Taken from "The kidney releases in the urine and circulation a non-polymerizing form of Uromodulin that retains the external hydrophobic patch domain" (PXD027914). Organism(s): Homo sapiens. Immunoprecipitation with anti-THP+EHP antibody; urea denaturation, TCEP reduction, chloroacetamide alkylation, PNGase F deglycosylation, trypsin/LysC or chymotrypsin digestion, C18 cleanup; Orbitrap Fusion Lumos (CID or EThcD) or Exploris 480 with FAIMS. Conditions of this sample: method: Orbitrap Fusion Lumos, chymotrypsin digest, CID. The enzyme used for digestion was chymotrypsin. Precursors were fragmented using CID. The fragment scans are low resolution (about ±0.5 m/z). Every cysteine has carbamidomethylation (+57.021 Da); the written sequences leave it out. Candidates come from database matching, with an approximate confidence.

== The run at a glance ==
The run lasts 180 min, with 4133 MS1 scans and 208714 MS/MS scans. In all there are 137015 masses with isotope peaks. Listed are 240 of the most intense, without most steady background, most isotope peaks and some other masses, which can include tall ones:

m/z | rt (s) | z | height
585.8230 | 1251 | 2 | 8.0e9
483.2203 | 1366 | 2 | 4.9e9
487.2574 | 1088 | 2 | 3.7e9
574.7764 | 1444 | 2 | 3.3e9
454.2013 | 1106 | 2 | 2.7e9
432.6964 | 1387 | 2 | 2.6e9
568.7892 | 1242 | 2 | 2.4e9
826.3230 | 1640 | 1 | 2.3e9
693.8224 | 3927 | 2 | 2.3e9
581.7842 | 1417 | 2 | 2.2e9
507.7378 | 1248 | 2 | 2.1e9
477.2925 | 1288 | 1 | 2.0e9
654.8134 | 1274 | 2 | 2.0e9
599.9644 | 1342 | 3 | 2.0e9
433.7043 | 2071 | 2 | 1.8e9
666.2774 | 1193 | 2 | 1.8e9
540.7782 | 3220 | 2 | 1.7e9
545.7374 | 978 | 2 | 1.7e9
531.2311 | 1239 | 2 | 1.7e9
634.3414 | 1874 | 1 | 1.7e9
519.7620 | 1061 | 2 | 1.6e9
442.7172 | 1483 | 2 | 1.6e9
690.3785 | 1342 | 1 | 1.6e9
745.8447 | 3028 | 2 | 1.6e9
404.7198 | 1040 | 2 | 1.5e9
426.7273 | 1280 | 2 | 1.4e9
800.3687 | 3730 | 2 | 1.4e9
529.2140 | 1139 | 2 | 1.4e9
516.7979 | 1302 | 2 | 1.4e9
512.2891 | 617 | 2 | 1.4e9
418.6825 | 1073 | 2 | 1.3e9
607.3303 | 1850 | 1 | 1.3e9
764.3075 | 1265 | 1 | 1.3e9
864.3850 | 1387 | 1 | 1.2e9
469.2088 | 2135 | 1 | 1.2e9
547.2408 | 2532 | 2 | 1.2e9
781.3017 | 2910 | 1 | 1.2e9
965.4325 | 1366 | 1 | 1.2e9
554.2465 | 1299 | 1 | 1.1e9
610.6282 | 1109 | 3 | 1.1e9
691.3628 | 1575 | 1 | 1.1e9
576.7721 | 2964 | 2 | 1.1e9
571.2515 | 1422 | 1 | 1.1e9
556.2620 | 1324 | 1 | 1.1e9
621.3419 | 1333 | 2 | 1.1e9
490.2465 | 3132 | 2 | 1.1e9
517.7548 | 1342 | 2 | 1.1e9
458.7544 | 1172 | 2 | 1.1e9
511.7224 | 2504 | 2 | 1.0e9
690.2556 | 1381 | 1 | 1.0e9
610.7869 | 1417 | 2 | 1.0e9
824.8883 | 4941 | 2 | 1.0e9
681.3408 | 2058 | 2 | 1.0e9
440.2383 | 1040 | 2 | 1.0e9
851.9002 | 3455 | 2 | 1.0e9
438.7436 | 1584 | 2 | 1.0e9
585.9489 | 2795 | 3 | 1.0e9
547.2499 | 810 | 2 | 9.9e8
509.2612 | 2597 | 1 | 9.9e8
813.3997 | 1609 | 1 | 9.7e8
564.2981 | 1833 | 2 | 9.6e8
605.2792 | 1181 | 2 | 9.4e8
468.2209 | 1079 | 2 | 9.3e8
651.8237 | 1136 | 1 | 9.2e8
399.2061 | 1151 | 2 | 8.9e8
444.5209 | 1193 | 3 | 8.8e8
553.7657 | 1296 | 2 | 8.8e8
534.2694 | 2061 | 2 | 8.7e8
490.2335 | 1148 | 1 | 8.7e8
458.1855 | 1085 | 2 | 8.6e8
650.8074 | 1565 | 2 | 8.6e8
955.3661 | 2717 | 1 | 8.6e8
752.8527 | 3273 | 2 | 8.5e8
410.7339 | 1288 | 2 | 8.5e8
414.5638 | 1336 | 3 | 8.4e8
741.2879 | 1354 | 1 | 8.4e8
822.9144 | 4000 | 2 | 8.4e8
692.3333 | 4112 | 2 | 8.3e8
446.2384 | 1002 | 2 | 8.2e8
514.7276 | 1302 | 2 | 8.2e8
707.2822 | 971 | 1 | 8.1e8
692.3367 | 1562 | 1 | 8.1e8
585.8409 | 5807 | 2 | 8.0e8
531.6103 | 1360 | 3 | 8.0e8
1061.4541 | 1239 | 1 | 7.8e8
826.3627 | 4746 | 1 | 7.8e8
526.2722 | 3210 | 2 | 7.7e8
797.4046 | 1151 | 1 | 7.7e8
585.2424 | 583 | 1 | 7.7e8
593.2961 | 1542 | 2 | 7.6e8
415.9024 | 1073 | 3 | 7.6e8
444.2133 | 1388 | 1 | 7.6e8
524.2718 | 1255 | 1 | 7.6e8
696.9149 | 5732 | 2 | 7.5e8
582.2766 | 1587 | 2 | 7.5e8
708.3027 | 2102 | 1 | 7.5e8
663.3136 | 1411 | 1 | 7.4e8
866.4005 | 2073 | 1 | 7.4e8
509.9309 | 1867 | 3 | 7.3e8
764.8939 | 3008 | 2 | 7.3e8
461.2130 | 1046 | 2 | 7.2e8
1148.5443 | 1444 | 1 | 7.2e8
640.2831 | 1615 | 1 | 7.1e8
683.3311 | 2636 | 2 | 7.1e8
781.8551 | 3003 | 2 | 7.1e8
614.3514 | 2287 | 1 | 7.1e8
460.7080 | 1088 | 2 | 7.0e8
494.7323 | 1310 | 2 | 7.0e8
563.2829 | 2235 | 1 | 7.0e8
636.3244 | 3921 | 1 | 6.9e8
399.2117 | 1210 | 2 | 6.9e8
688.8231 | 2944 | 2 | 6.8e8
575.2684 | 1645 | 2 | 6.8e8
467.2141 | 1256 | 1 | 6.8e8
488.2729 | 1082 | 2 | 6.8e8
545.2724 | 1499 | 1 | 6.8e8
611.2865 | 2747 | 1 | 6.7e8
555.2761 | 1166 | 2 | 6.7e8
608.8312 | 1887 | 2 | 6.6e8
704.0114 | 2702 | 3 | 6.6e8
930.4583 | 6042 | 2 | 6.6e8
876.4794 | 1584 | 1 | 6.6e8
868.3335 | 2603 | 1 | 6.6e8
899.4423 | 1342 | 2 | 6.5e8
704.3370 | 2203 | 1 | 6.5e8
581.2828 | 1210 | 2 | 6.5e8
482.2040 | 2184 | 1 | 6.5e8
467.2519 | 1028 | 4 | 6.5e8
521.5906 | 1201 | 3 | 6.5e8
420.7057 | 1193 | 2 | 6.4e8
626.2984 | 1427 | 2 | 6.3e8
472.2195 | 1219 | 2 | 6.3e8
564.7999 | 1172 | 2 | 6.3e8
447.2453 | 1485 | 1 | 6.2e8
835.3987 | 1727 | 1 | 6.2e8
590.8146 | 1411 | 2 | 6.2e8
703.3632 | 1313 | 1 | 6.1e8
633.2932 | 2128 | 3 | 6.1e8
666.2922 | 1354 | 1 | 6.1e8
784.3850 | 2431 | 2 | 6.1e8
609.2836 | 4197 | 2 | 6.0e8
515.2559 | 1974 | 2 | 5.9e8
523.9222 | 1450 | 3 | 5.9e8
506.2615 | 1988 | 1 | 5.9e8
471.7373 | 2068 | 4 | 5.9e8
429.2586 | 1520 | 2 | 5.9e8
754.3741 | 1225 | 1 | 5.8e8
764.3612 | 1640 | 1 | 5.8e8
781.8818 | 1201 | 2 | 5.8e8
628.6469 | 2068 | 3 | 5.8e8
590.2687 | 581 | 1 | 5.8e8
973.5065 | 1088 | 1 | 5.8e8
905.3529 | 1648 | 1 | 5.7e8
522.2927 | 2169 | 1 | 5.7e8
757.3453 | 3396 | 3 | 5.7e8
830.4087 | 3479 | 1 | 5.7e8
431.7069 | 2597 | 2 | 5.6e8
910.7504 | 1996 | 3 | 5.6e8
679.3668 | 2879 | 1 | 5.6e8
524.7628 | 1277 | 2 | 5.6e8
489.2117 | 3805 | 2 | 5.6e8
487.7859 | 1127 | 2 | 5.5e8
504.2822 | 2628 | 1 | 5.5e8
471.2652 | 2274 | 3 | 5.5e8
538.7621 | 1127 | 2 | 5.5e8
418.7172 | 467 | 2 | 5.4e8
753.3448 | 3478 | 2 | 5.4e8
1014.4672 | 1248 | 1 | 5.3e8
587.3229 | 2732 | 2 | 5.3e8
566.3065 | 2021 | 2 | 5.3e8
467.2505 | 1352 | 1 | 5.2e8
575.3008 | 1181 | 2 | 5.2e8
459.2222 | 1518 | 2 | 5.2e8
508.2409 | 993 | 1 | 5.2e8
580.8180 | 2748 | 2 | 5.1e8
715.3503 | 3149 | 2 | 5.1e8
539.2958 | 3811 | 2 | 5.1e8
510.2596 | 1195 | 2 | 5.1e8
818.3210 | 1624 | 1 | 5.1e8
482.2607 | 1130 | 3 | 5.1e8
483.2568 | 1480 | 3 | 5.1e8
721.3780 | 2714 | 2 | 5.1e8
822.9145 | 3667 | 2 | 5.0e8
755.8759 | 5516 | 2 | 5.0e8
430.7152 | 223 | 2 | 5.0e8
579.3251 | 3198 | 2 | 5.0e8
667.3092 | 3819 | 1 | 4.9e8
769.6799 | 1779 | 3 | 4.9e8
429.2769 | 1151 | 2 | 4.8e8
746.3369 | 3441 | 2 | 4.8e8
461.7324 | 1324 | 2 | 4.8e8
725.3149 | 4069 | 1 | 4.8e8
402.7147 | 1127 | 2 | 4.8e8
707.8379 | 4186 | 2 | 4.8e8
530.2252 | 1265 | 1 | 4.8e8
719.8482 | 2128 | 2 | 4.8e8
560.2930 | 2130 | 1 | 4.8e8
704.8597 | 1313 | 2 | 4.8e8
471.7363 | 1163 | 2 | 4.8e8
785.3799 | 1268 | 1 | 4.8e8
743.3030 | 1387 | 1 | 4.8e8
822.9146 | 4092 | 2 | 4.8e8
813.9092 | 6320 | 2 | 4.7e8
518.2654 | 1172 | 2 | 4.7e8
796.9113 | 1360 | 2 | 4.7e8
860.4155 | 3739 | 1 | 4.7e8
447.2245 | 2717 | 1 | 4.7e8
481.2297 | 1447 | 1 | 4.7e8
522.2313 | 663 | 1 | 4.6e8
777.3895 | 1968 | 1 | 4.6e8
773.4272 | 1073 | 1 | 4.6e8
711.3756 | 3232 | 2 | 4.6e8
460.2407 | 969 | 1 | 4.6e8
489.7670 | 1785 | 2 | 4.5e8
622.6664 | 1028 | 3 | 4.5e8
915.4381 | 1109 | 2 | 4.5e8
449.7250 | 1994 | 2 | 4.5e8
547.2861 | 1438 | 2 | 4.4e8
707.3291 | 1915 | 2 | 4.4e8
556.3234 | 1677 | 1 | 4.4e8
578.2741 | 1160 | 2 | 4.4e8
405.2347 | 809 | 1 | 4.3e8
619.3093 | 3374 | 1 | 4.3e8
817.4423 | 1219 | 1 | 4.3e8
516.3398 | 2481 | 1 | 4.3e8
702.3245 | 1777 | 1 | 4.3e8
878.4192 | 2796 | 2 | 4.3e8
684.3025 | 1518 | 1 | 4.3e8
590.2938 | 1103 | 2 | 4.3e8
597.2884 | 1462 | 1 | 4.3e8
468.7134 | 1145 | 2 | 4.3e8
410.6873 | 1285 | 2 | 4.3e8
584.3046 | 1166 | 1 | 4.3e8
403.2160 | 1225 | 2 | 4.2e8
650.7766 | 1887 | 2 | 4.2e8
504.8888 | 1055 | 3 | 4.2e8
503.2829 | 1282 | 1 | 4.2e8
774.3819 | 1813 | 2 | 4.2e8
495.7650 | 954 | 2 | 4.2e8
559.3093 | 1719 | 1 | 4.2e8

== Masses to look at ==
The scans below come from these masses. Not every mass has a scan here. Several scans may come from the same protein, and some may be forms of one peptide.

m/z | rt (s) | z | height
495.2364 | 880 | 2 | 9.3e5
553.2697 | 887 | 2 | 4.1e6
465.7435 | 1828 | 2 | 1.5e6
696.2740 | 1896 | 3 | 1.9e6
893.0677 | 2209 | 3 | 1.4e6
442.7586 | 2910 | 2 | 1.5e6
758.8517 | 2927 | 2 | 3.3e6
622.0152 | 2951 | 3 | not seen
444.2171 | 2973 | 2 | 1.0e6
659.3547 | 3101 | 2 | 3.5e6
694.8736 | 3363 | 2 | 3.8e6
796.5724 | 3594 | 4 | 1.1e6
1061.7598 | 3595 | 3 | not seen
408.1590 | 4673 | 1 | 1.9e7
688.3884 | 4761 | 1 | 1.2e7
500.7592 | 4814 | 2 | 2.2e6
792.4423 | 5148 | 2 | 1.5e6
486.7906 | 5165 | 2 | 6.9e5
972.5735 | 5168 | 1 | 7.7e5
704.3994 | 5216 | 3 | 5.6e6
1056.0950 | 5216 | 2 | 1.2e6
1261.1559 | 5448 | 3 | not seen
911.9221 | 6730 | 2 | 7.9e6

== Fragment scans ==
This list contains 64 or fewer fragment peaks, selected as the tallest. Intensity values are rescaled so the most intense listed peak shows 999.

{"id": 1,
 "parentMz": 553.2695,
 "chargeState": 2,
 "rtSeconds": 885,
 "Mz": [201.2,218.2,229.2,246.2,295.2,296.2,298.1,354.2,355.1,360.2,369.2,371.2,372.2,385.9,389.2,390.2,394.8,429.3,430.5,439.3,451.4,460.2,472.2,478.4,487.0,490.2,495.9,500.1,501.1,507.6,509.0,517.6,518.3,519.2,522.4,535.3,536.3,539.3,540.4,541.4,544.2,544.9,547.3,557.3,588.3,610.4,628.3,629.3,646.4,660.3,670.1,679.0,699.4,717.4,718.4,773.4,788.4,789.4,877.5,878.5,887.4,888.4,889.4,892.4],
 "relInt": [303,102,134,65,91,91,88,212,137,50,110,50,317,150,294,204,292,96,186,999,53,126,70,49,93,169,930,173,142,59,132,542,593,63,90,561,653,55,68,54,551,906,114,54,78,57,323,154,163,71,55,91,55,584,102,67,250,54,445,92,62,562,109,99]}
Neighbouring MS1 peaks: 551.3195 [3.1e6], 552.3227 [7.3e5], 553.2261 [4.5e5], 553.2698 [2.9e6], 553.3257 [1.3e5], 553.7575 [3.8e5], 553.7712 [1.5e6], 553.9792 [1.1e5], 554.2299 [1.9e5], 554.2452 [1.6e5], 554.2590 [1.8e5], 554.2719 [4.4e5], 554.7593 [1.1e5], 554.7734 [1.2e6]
Top candidate: DLCAQKGDKA
Confidence in the match: very strong
Source protein: IgGFc-binding protein (FCGBP, Q9Y6R7)
Peak annotations: [(201.2, "a2"), (218.2, "y2"), (229.2, "b2"), (371.2, "b3-18"), (372.2, "y4-18"), (389.2, "b3"), (390.2, "y4"), (439.3, "y8^2"), (460.2, "b4"), (495.9, "y9^2"), (518.3, "y5"), (519.2, "y5+i"), (544.2, "precursor-18^2"), (588.3, "b5"), (646.4, "y6"), (717.4, "y7"), (718.4, "y7+i"), (773.4, "b7"), (877.5, "y8"), (878.5, "y8+i"), (888.4, "b8"), (889.4, "b8+i")]

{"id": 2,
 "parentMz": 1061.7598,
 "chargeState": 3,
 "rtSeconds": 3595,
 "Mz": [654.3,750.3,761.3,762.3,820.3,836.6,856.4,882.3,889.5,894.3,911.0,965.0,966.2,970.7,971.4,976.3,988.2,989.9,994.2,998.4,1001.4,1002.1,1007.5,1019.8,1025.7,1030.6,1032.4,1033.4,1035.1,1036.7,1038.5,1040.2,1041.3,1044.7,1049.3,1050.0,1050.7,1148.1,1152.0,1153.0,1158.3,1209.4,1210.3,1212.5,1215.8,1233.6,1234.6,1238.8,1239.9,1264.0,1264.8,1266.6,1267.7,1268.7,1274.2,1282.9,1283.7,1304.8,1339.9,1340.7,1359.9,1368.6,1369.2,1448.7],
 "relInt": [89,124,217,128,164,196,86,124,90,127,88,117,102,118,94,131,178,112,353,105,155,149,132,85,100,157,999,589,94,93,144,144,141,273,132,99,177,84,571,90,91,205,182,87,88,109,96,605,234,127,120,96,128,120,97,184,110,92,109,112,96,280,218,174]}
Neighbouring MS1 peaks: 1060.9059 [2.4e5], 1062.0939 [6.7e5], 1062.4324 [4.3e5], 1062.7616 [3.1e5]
Top candidate: CGACGNFDGDQTNDWHDSQEKPAMEKW
Confidence in the match: very strong
Source protein: IgGFc-binding protein (FCGBP, Q9Y6R7)
Peak annotations: [(761.3, "y6"), (762.3, "y6+i"), (836.6, "y13^2"), (882.3, "b8"), (889.5, "y7"), (1001.4, "y16^2 or y8-17"), (1148.1, "b20^2"), (1233.6, "y10"), (1234.6, "y10+i")]

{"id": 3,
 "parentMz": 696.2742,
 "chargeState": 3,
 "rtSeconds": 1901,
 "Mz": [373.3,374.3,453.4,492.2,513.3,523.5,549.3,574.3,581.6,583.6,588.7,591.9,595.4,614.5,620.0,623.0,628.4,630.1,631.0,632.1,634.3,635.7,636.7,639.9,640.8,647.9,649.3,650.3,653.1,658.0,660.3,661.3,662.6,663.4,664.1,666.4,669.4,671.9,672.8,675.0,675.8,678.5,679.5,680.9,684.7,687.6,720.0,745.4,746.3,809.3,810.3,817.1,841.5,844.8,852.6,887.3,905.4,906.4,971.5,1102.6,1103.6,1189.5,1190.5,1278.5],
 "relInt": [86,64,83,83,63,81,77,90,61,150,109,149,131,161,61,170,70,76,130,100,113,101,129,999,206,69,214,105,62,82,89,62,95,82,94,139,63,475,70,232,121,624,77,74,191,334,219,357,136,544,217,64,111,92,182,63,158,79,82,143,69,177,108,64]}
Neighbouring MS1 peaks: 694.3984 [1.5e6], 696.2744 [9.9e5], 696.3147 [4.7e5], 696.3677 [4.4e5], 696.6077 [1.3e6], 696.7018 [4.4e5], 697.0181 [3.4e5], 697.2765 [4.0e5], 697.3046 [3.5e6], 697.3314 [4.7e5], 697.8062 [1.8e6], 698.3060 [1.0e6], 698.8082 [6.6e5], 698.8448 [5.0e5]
Top candidate: RN[Deamidated]ETFCPM[Oxidation]ECPQNSHY
Confidence in the match: strong
Source protein: IgGFc-binding protein (FCGBP, Q9Y6R7)
Peak annotations: [(373.3, "a3 or y6^2"), (453.4, "y7^2"), (639.9, "y10^2"), (649.3, "b5"), (650.3, "b5+i"), (671.9, "b10^2"), (720.0, "y11^2"), (745.4, "y6"), (746.3, "y6+i"), (809.3, "b6"), (810.3, "b6+i"), (841.5, "b13^2"), (887.3, "y7-18"), (905.4, "y7"), (1278.5, "y10")]

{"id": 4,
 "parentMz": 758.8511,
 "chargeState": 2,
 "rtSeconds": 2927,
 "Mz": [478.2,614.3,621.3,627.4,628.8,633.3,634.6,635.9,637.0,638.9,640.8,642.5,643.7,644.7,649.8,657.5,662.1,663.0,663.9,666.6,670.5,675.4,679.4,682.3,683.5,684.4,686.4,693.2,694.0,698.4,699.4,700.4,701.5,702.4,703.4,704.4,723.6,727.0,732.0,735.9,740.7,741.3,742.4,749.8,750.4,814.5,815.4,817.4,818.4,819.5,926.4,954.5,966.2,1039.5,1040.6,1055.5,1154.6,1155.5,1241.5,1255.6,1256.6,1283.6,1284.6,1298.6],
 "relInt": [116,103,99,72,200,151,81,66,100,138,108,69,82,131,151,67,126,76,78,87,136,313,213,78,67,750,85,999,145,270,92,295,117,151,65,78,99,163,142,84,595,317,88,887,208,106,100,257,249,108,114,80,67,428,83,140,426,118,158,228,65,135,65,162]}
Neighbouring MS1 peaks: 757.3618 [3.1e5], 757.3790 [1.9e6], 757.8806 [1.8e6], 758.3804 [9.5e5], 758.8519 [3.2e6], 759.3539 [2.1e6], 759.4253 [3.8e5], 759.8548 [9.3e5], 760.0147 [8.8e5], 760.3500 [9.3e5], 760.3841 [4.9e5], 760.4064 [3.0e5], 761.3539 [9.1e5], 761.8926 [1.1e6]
Top candidate: TCTVTHPEIDSGSL
Confidence in the match: very strong
Peak annotations: [(478.2, "y5"), (682.3, "b6-18"), (693.2, "b13^2"), (700.4, "b6"), (701.5, "b6+i"), (702.4, "y7-18"), (703.4, "y7-18+i"), (749.8, "precursor-18^2"), (817.4, "y8"), (926.4, "b8"), (954.5, "y9"), (1039.5, "b9"), (1040.6, "b9+i"), (1055.5, "y10"), (1154.6, "y11"), (1155.5, "y11+i"), (1241.5, "b11"), (1255.6, "y12"), (1256.6, "y12+i"), (1298.6, "b12")]

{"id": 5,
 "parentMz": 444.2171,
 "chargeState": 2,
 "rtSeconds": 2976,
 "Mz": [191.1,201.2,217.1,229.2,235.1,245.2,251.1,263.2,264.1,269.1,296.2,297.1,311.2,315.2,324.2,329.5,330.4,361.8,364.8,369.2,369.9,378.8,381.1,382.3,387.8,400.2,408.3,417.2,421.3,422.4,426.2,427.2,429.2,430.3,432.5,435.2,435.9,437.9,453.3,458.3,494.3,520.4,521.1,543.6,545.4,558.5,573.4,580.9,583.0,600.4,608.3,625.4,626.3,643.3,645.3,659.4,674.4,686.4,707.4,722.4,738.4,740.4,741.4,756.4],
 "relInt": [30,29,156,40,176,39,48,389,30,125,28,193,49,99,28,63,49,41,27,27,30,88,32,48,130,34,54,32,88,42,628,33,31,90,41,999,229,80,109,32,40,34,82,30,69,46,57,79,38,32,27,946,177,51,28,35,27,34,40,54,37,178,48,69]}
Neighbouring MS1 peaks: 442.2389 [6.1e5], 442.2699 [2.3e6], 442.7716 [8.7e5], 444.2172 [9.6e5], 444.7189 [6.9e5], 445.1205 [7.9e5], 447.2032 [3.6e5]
Top candidate: FDGDAHLL
Confidence in the match: very strong
Source protein: IgGFc-binding protein (FCGBP, Q9Y6R7)
Peak annotations: [(235.1, "a2"), (263.2, "b2"), (378.8, "b7^2"), (382.3, "y3"), (417.2, "b4-18"), (453.3, "y4"), (625.4, "y6"), (626.3, "y6+i"), (643.3, "b6"), (722.4, "y7-18"), (738.4, "b7-18"), (740.4, "y7"), (741.4, "y7+i"), (756.4, "b7")]

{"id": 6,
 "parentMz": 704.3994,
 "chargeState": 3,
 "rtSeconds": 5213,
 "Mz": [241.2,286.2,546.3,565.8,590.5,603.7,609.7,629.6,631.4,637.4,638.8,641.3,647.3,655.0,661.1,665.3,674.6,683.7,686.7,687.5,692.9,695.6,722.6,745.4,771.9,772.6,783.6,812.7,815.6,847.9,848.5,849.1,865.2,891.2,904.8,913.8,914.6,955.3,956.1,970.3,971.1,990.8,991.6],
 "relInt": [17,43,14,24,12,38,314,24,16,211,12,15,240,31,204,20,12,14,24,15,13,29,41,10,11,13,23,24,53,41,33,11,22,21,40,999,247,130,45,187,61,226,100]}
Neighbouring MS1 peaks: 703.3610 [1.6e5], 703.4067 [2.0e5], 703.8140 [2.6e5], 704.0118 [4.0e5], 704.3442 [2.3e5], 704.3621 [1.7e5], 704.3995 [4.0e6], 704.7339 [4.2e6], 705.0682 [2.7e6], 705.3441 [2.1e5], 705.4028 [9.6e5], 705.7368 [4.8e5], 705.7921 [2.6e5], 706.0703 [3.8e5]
Top candidate: TALPVSVADGRISVAQGASKAL
Confidence in the match: very strong
Source protein: IgGFc-binding protein (FCGBP, Q9Y6R7)
Peak annotations: [(286.2, "b3"), (609.7, "y19^3"), (629.6, "y13^2"), (637.4, "b20^3"), (647.3, "y20^3"), (661.1, "b21^3"), (722.6, "y15^2"), (783.6, "b16^2"), (815.6, "y17^2"), (865.2, "y18^2"), (891.2, "b19^2"), (913.8, "y19^2"), (955.3, "b20^2"), (970.3, "y20^2"), (990.8, "b21^2")]

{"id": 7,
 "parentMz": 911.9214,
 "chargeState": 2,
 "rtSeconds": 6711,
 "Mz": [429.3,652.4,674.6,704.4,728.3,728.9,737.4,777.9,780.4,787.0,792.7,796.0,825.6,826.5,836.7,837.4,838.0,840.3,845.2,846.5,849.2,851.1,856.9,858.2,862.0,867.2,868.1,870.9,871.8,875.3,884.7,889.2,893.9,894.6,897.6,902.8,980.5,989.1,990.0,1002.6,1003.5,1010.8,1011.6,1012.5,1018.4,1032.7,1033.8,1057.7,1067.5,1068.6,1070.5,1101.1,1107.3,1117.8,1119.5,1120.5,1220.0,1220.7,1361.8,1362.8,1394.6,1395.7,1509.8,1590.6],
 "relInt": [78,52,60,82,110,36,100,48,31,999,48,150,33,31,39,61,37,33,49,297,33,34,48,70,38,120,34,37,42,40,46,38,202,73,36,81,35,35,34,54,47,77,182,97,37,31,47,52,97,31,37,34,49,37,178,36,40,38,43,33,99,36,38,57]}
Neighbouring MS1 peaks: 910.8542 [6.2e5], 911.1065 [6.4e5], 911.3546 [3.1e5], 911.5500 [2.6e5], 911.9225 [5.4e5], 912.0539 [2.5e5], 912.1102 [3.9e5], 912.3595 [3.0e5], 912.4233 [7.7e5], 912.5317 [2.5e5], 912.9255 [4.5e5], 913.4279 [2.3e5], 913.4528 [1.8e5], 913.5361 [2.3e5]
Top candidate: FPLAPCCGDTPSSTVTL
Confidence in the match: strong
Peak annotations: [(429.3, "b4"), (704.4, "y7"), (846.5, "b7"), (902.8, "precursor-18^2"), (1018.4, "b9"), (1119.5, "b10"), (1120.5, "b10+i"), (1394.6, "y13"), (1395.7, "y13+i"), (1590.6, "b15")]

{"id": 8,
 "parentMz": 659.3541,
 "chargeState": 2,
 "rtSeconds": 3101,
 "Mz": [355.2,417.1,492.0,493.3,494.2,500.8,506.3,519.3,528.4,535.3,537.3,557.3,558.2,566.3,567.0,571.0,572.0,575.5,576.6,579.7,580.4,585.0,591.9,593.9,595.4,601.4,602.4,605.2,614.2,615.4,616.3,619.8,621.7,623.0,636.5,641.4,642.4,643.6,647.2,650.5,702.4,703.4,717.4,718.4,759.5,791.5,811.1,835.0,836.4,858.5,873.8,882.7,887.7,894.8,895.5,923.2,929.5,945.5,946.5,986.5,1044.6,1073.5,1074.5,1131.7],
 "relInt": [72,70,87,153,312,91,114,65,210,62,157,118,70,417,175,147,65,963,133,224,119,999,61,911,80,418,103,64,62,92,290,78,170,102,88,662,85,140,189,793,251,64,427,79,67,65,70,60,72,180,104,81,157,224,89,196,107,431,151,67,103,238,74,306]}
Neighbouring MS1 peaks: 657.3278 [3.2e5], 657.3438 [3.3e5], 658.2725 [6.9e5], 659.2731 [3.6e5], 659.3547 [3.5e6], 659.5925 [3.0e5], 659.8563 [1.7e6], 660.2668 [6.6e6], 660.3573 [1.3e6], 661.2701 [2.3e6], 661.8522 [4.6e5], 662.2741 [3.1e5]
Top candidate: SVSVSRTPDGSLL
Confidence in the match: very strong
Source protein: IgGFc-binding protein (FCGBP, Q9Y6R7)
Peak annotations: [(355.2, "b4-18"), (537.3, "b11^2"), (566.3, "y11^2"), (593.9, "b12^2"), (601.4, "y6"), (602.4, "y6+i"), (616.3, "b6"), (650.5, "precursor-18^2"), (702.4, "y7"), (703.4, "y7+i"), (717.4, "b7"), (718.4, "b7+i"), (858.5, "y8"), (929.5, "b9"), (945.5, "y9"), (946.5, "y9+i"), (986.5, "b10"), (1044.6, "y10"), (1073.5, "b11"), (1074.5, "b11+i"), (1131.7, "y11")]

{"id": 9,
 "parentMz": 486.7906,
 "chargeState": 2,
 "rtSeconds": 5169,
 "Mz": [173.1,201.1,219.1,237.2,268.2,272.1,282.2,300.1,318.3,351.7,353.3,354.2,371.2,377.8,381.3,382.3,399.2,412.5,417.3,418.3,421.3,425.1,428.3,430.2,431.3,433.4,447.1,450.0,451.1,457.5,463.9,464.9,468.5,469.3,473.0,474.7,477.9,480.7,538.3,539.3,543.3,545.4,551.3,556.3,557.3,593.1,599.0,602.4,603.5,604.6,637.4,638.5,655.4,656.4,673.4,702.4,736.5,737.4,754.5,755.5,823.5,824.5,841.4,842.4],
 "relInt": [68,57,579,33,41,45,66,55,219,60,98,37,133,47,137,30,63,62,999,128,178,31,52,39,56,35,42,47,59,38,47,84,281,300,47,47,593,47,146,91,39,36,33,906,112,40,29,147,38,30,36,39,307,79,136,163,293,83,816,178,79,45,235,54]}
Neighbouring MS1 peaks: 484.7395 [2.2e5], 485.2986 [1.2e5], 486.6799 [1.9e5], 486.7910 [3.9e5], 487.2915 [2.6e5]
Top candidate: VTVAGQVVSL
Confidence in the match: very strong
Source protein: IgGFc-binding protein (FCGBP, Q9Y6R7)
Peak annotations: [(173.1, "a2"), (219.1, "y2"), (272.1, "a3"), (282.2, "b3-18"), (318.3, "y3"), (353.3, "b4-18"), (371.2, "b4"), (399.2, "y4-18"), (417.3, "y4"), (418.3, "y4+i"), (428.3, "b5"), (477.9, "precursor-18^2"), (538.3, "b6-18"), (545.4, "y5"), (556.3, "b6"), (557.3, "b6+i"), (602.4, "y6"), (603.5, "y6+i"), (637.4, "b7-18"), (655.4, "b7"), (673.4, "y7"), (736.5, "b8-18"), (754.5, "b8"), (823.5, "b9-18"), (841.4, "b9"), (842.4, "b9+i")]

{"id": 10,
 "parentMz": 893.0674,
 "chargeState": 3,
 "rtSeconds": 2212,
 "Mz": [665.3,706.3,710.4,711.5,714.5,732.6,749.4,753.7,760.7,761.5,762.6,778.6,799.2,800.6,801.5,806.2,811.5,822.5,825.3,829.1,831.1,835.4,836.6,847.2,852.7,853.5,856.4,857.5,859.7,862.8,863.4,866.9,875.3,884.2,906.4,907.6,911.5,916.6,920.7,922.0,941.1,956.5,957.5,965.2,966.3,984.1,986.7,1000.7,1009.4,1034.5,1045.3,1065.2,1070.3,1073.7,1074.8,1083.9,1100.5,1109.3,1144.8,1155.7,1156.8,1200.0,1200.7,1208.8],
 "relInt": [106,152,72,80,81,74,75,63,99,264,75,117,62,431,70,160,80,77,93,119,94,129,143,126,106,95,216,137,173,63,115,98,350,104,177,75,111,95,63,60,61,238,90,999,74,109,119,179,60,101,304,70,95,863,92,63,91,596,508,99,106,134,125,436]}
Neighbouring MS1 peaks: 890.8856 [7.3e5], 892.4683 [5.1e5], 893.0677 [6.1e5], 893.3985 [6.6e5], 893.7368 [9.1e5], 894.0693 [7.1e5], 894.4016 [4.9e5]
Top candidate: TCQAAGCPPGRVCEVKAEARNCW
Confidence in the match: very strong
Source protein: IgGFc-binding protein (FCGBP, Q9Y6R7)
Peak annotations: [(706.3, "y5"), (749.4, "b7"), (761.5, "y12^2"), (822.5, "b15^2"), (835.4, "y6"), (906.4, "y7"), (907.6, "y7+i"), (916.6, "y15^2"), (922.0, "b17^2"), (965.2, "y16^2"), (986.7, "b18^2"), (1034.5, "y8"), (1045.3, "y17^2"), (1073.7, "y18^2"), (1109.3, "y19^2"), (1144.8, "y20^2"), (1208.8, "y21^2")]

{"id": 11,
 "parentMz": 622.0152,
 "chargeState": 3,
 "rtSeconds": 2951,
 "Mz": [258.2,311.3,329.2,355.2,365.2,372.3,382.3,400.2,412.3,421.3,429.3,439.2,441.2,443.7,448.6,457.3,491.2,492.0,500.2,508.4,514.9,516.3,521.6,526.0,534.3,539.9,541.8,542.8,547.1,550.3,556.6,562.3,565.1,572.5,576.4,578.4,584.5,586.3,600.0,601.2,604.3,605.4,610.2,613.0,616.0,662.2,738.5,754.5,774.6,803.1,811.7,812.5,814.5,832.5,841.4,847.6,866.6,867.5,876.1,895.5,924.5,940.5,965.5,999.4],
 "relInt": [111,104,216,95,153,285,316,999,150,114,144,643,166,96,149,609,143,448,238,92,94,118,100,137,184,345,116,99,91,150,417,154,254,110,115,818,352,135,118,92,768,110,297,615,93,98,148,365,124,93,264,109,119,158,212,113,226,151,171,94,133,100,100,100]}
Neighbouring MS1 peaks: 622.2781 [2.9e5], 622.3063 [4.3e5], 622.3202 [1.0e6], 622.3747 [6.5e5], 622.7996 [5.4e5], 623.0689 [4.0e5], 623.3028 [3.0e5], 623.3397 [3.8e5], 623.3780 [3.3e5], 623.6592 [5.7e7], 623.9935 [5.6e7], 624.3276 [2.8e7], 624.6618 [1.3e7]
Top candidate: LGAN[Deamidated]GKVAVIVSNDHAGKL
Confidence in the match: moderate
Source protein: IgGFc-binding protein (FCGBP, Q9Y6R7), if the peptide is right
Peak annotations: [(584.5, "y18^3"), (662.2, "y13^2"), (754.5, "y7"), (774.6, "b16^2"), (803.1, "b17^2 or y16-18^2"), (811.7, "b9"), (812.5, "b9+i"), (841.4, "y8"), (847.6, "y17^2"), (876.1, "y18^2"), (924.5, "b10"), (940.5, "y9")]

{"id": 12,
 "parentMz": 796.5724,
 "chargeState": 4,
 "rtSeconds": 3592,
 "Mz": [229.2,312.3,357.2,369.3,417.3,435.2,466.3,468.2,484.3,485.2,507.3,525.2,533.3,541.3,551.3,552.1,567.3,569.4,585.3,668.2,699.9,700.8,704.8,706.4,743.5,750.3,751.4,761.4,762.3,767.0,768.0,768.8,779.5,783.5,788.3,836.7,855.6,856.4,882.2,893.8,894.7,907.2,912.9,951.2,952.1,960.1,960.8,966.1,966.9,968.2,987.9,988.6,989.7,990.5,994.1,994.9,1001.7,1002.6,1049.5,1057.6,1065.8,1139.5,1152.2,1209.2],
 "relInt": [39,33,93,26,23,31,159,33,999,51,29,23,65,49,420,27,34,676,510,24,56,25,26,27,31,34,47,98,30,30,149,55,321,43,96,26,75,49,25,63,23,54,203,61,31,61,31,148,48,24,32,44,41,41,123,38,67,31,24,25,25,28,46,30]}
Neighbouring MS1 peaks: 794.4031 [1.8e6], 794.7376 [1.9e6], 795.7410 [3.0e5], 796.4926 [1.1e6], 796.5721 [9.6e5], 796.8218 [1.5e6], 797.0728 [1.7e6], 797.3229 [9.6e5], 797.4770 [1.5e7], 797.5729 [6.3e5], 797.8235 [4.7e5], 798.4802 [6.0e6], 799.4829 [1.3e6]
Top candidate: CGACGNFDGDQTNDWHDSQEKPAMEKW
Confidence in the match: very strong
Source protein: IgGFc-binding protein (FCGBP, Q9Y6R7)
Peak annotations: [(761.4, "y6"), (762.3, "y6+i"), (768.0, "y19^3"), (882.2, "b8"), (912.9, "y23^3"), (966.1, "y24^3"), (994.1, "b26^3"), (1209.2, "y20^2")]

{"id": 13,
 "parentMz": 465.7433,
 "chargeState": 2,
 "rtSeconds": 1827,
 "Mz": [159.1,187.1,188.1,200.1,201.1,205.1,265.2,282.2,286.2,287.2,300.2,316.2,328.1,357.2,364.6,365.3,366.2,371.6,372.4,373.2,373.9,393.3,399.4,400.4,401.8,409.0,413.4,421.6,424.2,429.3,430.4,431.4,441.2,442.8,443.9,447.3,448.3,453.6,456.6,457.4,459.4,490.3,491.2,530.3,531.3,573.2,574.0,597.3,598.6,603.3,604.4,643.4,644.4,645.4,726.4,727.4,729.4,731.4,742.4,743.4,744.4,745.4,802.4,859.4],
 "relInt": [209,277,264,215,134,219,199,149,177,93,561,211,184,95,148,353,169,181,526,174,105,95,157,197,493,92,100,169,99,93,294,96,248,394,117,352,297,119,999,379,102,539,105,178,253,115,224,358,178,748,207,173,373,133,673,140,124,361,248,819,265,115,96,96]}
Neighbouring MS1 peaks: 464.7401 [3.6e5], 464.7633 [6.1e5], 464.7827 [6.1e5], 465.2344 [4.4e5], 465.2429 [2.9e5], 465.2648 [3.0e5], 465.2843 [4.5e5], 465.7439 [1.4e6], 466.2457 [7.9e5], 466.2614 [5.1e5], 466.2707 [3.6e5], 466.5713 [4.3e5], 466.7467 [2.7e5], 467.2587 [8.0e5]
Top candidate: AGAQLREW
Confidence in the match: very strong
Source protein: IgGFc-binding protein (FCGBP, Q9Y6R7)
Peak annotations: [(159.1, "imm(W)"), (187.1, "y1-18"), (200.1, "b3"), (205.1, "y1"), (316.2, "y2-18"), (328.1, "b4"), (401.8, "y6^2"), (424.2, "b5-17"), (430.4, "y7^2"), (441.2, "b5"), (456.6, "precursor-18^2"), (490.3, "y3"), (491.2, "y3+i"), (597.3, "b6"), (603.3, "y4"), (604.4, "y4+i"), (726.4, "b7"), (727.4, "b7+i"), (731.4, "y5"), (802.4, "y6"), (859.4, "y7")]

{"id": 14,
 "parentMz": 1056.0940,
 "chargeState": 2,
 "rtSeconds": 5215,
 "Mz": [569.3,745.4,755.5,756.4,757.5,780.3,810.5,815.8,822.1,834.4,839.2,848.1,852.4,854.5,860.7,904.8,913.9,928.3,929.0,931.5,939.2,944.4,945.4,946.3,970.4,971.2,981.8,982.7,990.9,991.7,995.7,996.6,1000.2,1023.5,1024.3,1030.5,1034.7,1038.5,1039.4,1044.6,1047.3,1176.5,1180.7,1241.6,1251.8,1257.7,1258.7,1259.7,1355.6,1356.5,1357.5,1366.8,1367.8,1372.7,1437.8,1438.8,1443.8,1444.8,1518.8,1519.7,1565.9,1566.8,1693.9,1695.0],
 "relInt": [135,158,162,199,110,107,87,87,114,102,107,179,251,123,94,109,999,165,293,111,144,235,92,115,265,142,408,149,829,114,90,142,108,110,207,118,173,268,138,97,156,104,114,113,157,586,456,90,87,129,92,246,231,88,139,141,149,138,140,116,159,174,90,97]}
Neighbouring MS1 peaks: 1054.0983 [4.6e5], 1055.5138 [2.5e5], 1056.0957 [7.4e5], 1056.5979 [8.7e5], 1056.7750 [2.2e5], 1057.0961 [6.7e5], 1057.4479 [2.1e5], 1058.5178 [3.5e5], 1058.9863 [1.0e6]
Top candidate: TALPVSVADGRISVAQGASKAL
Confidence in the match: very strong
Source protein: IgGFc-binding protein (FCGBP, Q9Y6R7)
Peak annotations: [(569.3, "b6"), (745.4, "y8"), (854.5, "b9"), (913.9, "y19^2"), (931.5, "y10"), (990.9, "b21^2"), (1044.6, "y11"), (1047.3, "precursor-18^2"), (1180.7, "b12"), (1257.7, "y13"), (1258.7, "y13+i"), (1366.8, "b14"), (1367.8, "b14+i"), (1372.7, "y14"), (1437.8, "b15"), (1438.8, "b15+i"), (1443.8, "y15"), (1444.8, "y15+i"), (1565.9, "b16"), (1566.8, "b16+i"), (1693.9, "b18"), (1695.0, "b18+i")]

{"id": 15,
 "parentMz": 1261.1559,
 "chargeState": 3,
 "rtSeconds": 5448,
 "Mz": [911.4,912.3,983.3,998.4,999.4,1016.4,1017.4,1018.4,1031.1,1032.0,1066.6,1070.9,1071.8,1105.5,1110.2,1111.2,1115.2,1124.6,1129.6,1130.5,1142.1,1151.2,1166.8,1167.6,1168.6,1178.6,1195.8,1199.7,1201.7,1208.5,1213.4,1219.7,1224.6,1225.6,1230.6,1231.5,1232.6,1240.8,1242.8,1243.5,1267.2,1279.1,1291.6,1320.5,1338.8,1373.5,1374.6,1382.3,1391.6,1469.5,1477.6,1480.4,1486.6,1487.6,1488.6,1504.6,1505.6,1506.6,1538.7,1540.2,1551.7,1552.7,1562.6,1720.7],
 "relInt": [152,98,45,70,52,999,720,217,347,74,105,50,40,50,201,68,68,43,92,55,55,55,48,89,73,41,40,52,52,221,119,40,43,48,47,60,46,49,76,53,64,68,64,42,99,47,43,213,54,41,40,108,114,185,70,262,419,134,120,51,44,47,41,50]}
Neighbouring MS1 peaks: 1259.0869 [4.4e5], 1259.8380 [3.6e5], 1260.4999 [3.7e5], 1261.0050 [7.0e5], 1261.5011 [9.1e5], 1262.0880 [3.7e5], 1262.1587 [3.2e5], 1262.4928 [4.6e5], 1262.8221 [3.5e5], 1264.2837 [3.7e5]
Top candidate: ELCGDSCPVSCPSLSAPEGCESACREGCVCDAGF selected as M+1
Confidence in the match: weak
Source protein: IgGFc-binding protein (FCGBP, Q9Y6R7), if the peptide is right
Peak annotations: [(1031.1, "y18^2"), (1066.6, "y19^2"), (1105.5, "b10"), (1110.2, "y20^2"), (1338.8, "y24^2"), (1382.3, "y25^2"), (1480.4, "y27^2"), (1562.6, "b14"), (1720.7, "b16")]

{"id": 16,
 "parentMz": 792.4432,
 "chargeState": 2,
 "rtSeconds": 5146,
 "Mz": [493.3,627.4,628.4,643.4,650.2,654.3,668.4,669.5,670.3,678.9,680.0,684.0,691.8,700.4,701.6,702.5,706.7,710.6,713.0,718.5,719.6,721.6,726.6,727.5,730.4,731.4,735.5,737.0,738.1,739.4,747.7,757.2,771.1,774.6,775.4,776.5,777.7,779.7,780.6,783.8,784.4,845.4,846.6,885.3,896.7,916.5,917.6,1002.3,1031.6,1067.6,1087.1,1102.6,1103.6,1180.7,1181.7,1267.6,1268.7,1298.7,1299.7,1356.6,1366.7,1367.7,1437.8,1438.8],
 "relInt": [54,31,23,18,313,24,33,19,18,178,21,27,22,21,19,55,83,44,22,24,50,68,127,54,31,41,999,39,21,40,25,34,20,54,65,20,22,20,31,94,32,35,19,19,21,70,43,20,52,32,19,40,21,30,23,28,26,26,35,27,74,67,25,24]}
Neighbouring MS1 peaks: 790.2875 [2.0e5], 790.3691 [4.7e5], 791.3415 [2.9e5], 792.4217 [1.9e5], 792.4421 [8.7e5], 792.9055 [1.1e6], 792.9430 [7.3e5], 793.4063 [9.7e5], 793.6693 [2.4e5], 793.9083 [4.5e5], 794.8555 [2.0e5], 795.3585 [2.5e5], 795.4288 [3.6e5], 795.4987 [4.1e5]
Against scan 14, the neutral mass is about 527.30 Da lighter. The peaks in common include scan 14's b12, b14 and b15. Shifted by that mass, divided by the ion's charge: scan 14's y13 to 730.4 (y7 here), y14 to 845.4 (y8 here), y15 to 916.5 (y9 here), y19^2 to 650.2 (y13^2 here).
Top candidate: TALPVSVADGRISVAQ
Confidence in the match: very strong
Source protein: IgGFc-binding protein (FCGBP, Q9Y6R7)
Peak annotations: [(650.2, "y13^2"), (668.4, "b7"), (706.7, "y14^2"), (730.4, "y7"), (739.4, "b8"), (783.8, "precursor-18^2"), (845.4, "y8"), (846.6, "y8+i"), (916.5, "y9"), (917.6, "y9+i"), (1067.6, "b11"), (1102.6, "y11"), (1103.6, "y11+i"), (1180.7, "b12"), (1181.7, "b12+i"), (1267.6, "b13"), (1268.7, "b13+i"), (1298.7, "y13"), (1366.7, "b14"), (1367.7, "b14+i"), (1437.8, "b15"), (1438.8, "b15+i")]

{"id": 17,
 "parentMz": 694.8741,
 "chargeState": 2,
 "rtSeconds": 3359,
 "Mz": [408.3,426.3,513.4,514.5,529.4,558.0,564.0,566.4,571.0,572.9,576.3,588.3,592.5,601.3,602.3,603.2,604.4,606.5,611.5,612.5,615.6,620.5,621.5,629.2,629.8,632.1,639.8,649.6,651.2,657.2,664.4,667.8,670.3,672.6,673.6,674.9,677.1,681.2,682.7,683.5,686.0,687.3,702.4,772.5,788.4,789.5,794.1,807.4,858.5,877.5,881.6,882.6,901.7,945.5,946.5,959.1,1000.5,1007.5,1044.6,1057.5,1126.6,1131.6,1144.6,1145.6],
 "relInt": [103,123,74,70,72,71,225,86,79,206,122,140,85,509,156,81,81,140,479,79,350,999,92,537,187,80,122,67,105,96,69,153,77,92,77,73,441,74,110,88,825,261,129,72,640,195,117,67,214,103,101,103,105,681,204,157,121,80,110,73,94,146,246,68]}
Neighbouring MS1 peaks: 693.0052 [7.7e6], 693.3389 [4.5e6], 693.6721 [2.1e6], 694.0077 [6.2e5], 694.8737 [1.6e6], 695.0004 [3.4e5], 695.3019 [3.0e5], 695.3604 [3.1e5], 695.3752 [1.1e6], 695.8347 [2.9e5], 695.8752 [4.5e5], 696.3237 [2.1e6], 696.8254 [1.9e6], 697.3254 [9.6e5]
Against scan 8, this peptide measures about 71.04 Da heavier. Shared peaks include scan 8's y6, y7, y8, y9, y10, y11 and y11^2. Moved by the same mass: that scan's b6 to 687.3 (b7 here), b7 to 788.4 (b8 here), b9 to 1000.5 (b10 here), b10 to 1057.5 (b11 here), b11 to 1144.6 (b12 here).
Top candidate: ASVSVSRTPDGSLL
Confidence in the match: very strong
Source protein: IgGFc-binding protein (FCGBP, Q9Y6R7)
Peak annotations: [(426.3, "b5-18"), (513.4, "b6-18"), (529.4, "b11^2"), (566.4, "y11^2"), (601.3, "y6"), (602.3, "y6+i"), (670.3, "b7-17"), (686.0, "precursor-18^2"), (687.3, "b7"), (702.4, "y7"), (788.4, "b8"), (789.5, "b8+i"), (858.5, "y8"), (945.5, "y9"), (946.5, "y9+i"), (1000.5, "b10"), (1044.6, "y10"), (1057.5, "b11"), (1126.6, "b12-18"), (1131.6, "y11"), (1144.6, "b12"), (1145.6, "b12+i")]

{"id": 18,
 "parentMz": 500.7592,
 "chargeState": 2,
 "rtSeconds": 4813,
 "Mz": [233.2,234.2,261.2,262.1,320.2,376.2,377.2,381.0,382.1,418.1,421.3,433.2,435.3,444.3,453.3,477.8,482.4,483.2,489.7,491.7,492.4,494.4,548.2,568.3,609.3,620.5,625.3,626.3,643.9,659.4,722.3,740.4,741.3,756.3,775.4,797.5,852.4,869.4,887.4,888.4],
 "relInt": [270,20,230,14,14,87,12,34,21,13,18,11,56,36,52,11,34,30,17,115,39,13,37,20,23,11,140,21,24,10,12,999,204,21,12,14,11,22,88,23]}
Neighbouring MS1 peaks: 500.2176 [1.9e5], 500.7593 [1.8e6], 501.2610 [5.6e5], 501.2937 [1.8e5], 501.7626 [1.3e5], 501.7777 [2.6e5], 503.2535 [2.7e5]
Relative to scan 5, this peptide measures about 113.08 Da heavier. Shared peaks include scan 5's y4, y6 and y7. Shifted by that mass: scan 5's b2 to 376.2 (b3 here), b6 to 756.3 (b7 here).
Top candidate: LFDGDAHLL
Confidence in the match: very strong
Source protein: IgGFc-binding protein (FCGBP, Q9Y6R7)
Peak annotations: [(233.2, "a2"), (261.2, "b2"), (376.2, "b3"), (377.2, "b3+i"), (433.2, "b4"), (444.3, "y8^2"), (453.3, "y4"), (491.7, "precursor-18^2"), (548.2, "b5"), (568.3, "y5"), (625.3, "y6"), (626.3, "y6+i"), (740.4, "y7"), (741.3, "y7+i"), (756.3, "b7"), (887.4, "y8"), (888.4, "y8+i")]

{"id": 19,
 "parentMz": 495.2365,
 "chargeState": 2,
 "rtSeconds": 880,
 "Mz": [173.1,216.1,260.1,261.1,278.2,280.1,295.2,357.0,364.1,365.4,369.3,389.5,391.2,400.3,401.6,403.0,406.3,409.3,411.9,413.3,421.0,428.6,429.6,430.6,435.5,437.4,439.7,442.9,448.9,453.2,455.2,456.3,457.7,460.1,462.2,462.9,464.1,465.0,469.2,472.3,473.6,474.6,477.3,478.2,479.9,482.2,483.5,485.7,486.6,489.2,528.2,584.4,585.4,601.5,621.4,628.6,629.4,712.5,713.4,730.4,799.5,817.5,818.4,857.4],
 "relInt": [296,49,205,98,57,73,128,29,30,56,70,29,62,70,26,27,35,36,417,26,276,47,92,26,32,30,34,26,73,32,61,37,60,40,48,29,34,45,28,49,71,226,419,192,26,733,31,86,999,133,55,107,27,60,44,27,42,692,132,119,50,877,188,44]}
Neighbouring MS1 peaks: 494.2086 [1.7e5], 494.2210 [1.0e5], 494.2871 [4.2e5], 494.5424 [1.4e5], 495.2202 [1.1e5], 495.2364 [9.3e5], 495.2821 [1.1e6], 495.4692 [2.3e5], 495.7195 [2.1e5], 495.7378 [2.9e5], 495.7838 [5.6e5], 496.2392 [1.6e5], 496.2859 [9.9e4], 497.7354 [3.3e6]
Top candidate: DGARGATTSPG
Confidence in the match: very strong
Source protein: IgGFc-binding protein (FCGBP, Q9Y6R7)
Peak annotations: [(173.1, "b2 or y2"), (216.1, "a3"), (260.1, "y3"), (462.2, "y5"), (486.6, "precursor-18^2"), (528.2, "b6"), (629.4, "b7"), (712.5, "b8-18"), (730.4, "b8"), (817.5, "y9"), (818.4, "y9+i"), (857.4, "y10-17")]

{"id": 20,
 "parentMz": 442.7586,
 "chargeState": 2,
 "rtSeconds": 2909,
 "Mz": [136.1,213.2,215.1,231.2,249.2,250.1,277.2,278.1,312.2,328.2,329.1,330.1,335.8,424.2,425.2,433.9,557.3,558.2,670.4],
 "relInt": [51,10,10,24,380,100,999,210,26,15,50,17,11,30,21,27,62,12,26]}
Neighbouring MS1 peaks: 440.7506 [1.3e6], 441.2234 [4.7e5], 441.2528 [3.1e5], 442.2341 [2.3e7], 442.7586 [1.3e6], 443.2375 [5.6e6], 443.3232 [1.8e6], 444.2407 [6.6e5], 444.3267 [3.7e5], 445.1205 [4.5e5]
Top candidate: VDLPAEKL
Confidence in the match: moderate
Source protein: IgGFc-binding protein (FCGBP, Q9Y6R7), if the peptide is right
Peak annotations: [(215.1, "b2"), (328.2, "b3"), (425.2, "b4"), (433.9, "precursor-18^2"), (557.3, "y5"), (558.2, "y5+i"), (670.4, "y6")]

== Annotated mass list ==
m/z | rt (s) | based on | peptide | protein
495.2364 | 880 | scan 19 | DGARGATTSPG | FCGBP
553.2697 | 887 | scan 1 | DLCAQKGDKA | FCGBP
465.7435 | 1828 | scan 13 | AGAQLREW | FCGBP
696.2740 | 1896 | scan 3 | RN[Deamidated]ETFCPM[Oxidation]ECPQNSHY | FCGBP
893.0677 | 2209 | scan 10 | TCQAAGCPPGRVCEVKAEARNCW | FCGBP
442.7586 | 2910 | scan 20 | VDLPAEKL (uncertain) | FCGBP, if the peptide is right
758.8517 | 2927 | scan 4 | TCTVTHPEIDSGSL | -
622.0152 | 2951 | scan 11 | LGAN[Deamidated]GKVAVIVSNDHAGKL (uncertain) | FCGBP, if the peptide is right
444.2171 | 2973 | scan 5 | FDGDAHLL | FCGBP
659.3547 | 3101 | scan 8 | SVSVSRTPDGSLL | FCGBP
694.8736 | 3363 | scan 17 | ASVSVSRTPDGSLL | FCGBP
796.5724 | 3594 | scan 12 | CGACGNFDGDQTNDWHDSQEKPAMEKW | FCGBP
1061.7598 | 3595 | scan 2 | CGACGNFDGDQTNDWHDSQEKPAMEKW | FCGBP
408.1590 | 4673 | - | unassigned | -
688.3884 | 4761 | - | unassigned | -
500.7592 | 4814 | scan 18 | LFDGDAHLL | FCGBP
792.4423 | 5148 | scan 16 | TALPVSVADGRISVAQ | FCGBP
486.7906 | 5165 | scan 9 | VTVAGQVVSL | FCGBP
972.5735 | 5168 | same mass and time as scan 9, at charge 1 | VTVAGQVVSL | FCGBP
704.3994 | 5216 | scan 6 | TALPVSVADGRISVAQGASKAL | FCGBP
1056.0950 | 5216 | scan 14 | TALPVSVADGRISVAQGASKAL | FCGBP
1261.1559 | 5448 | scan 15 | ELCGDSCPVSCPSLSAPEGCESACREGCVCDAGF selected as M+1 (uncertain) | FCGBP, if the peptide is right
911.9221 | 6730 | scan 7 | FPLAPCCGDTPSSTVTL | -

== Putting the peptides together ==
- Scans 1, 2, 3, 5, 6, 8, 9, 10, 12, 13, 14, 16, 17, 18 and 19: 13 peptides of IgGFc-binding protein (FCGBP, Q9Y6R7). These scans cover residues 2320-2327, 2724-2739, 4163-4184, 4912-4921, 4963-4971, 5079-5088, 5207-5229, 5247-5257, 5326-5339 and 5369-5395 of its 5405 residues. Scans 11, 15 and 20 may belong here too.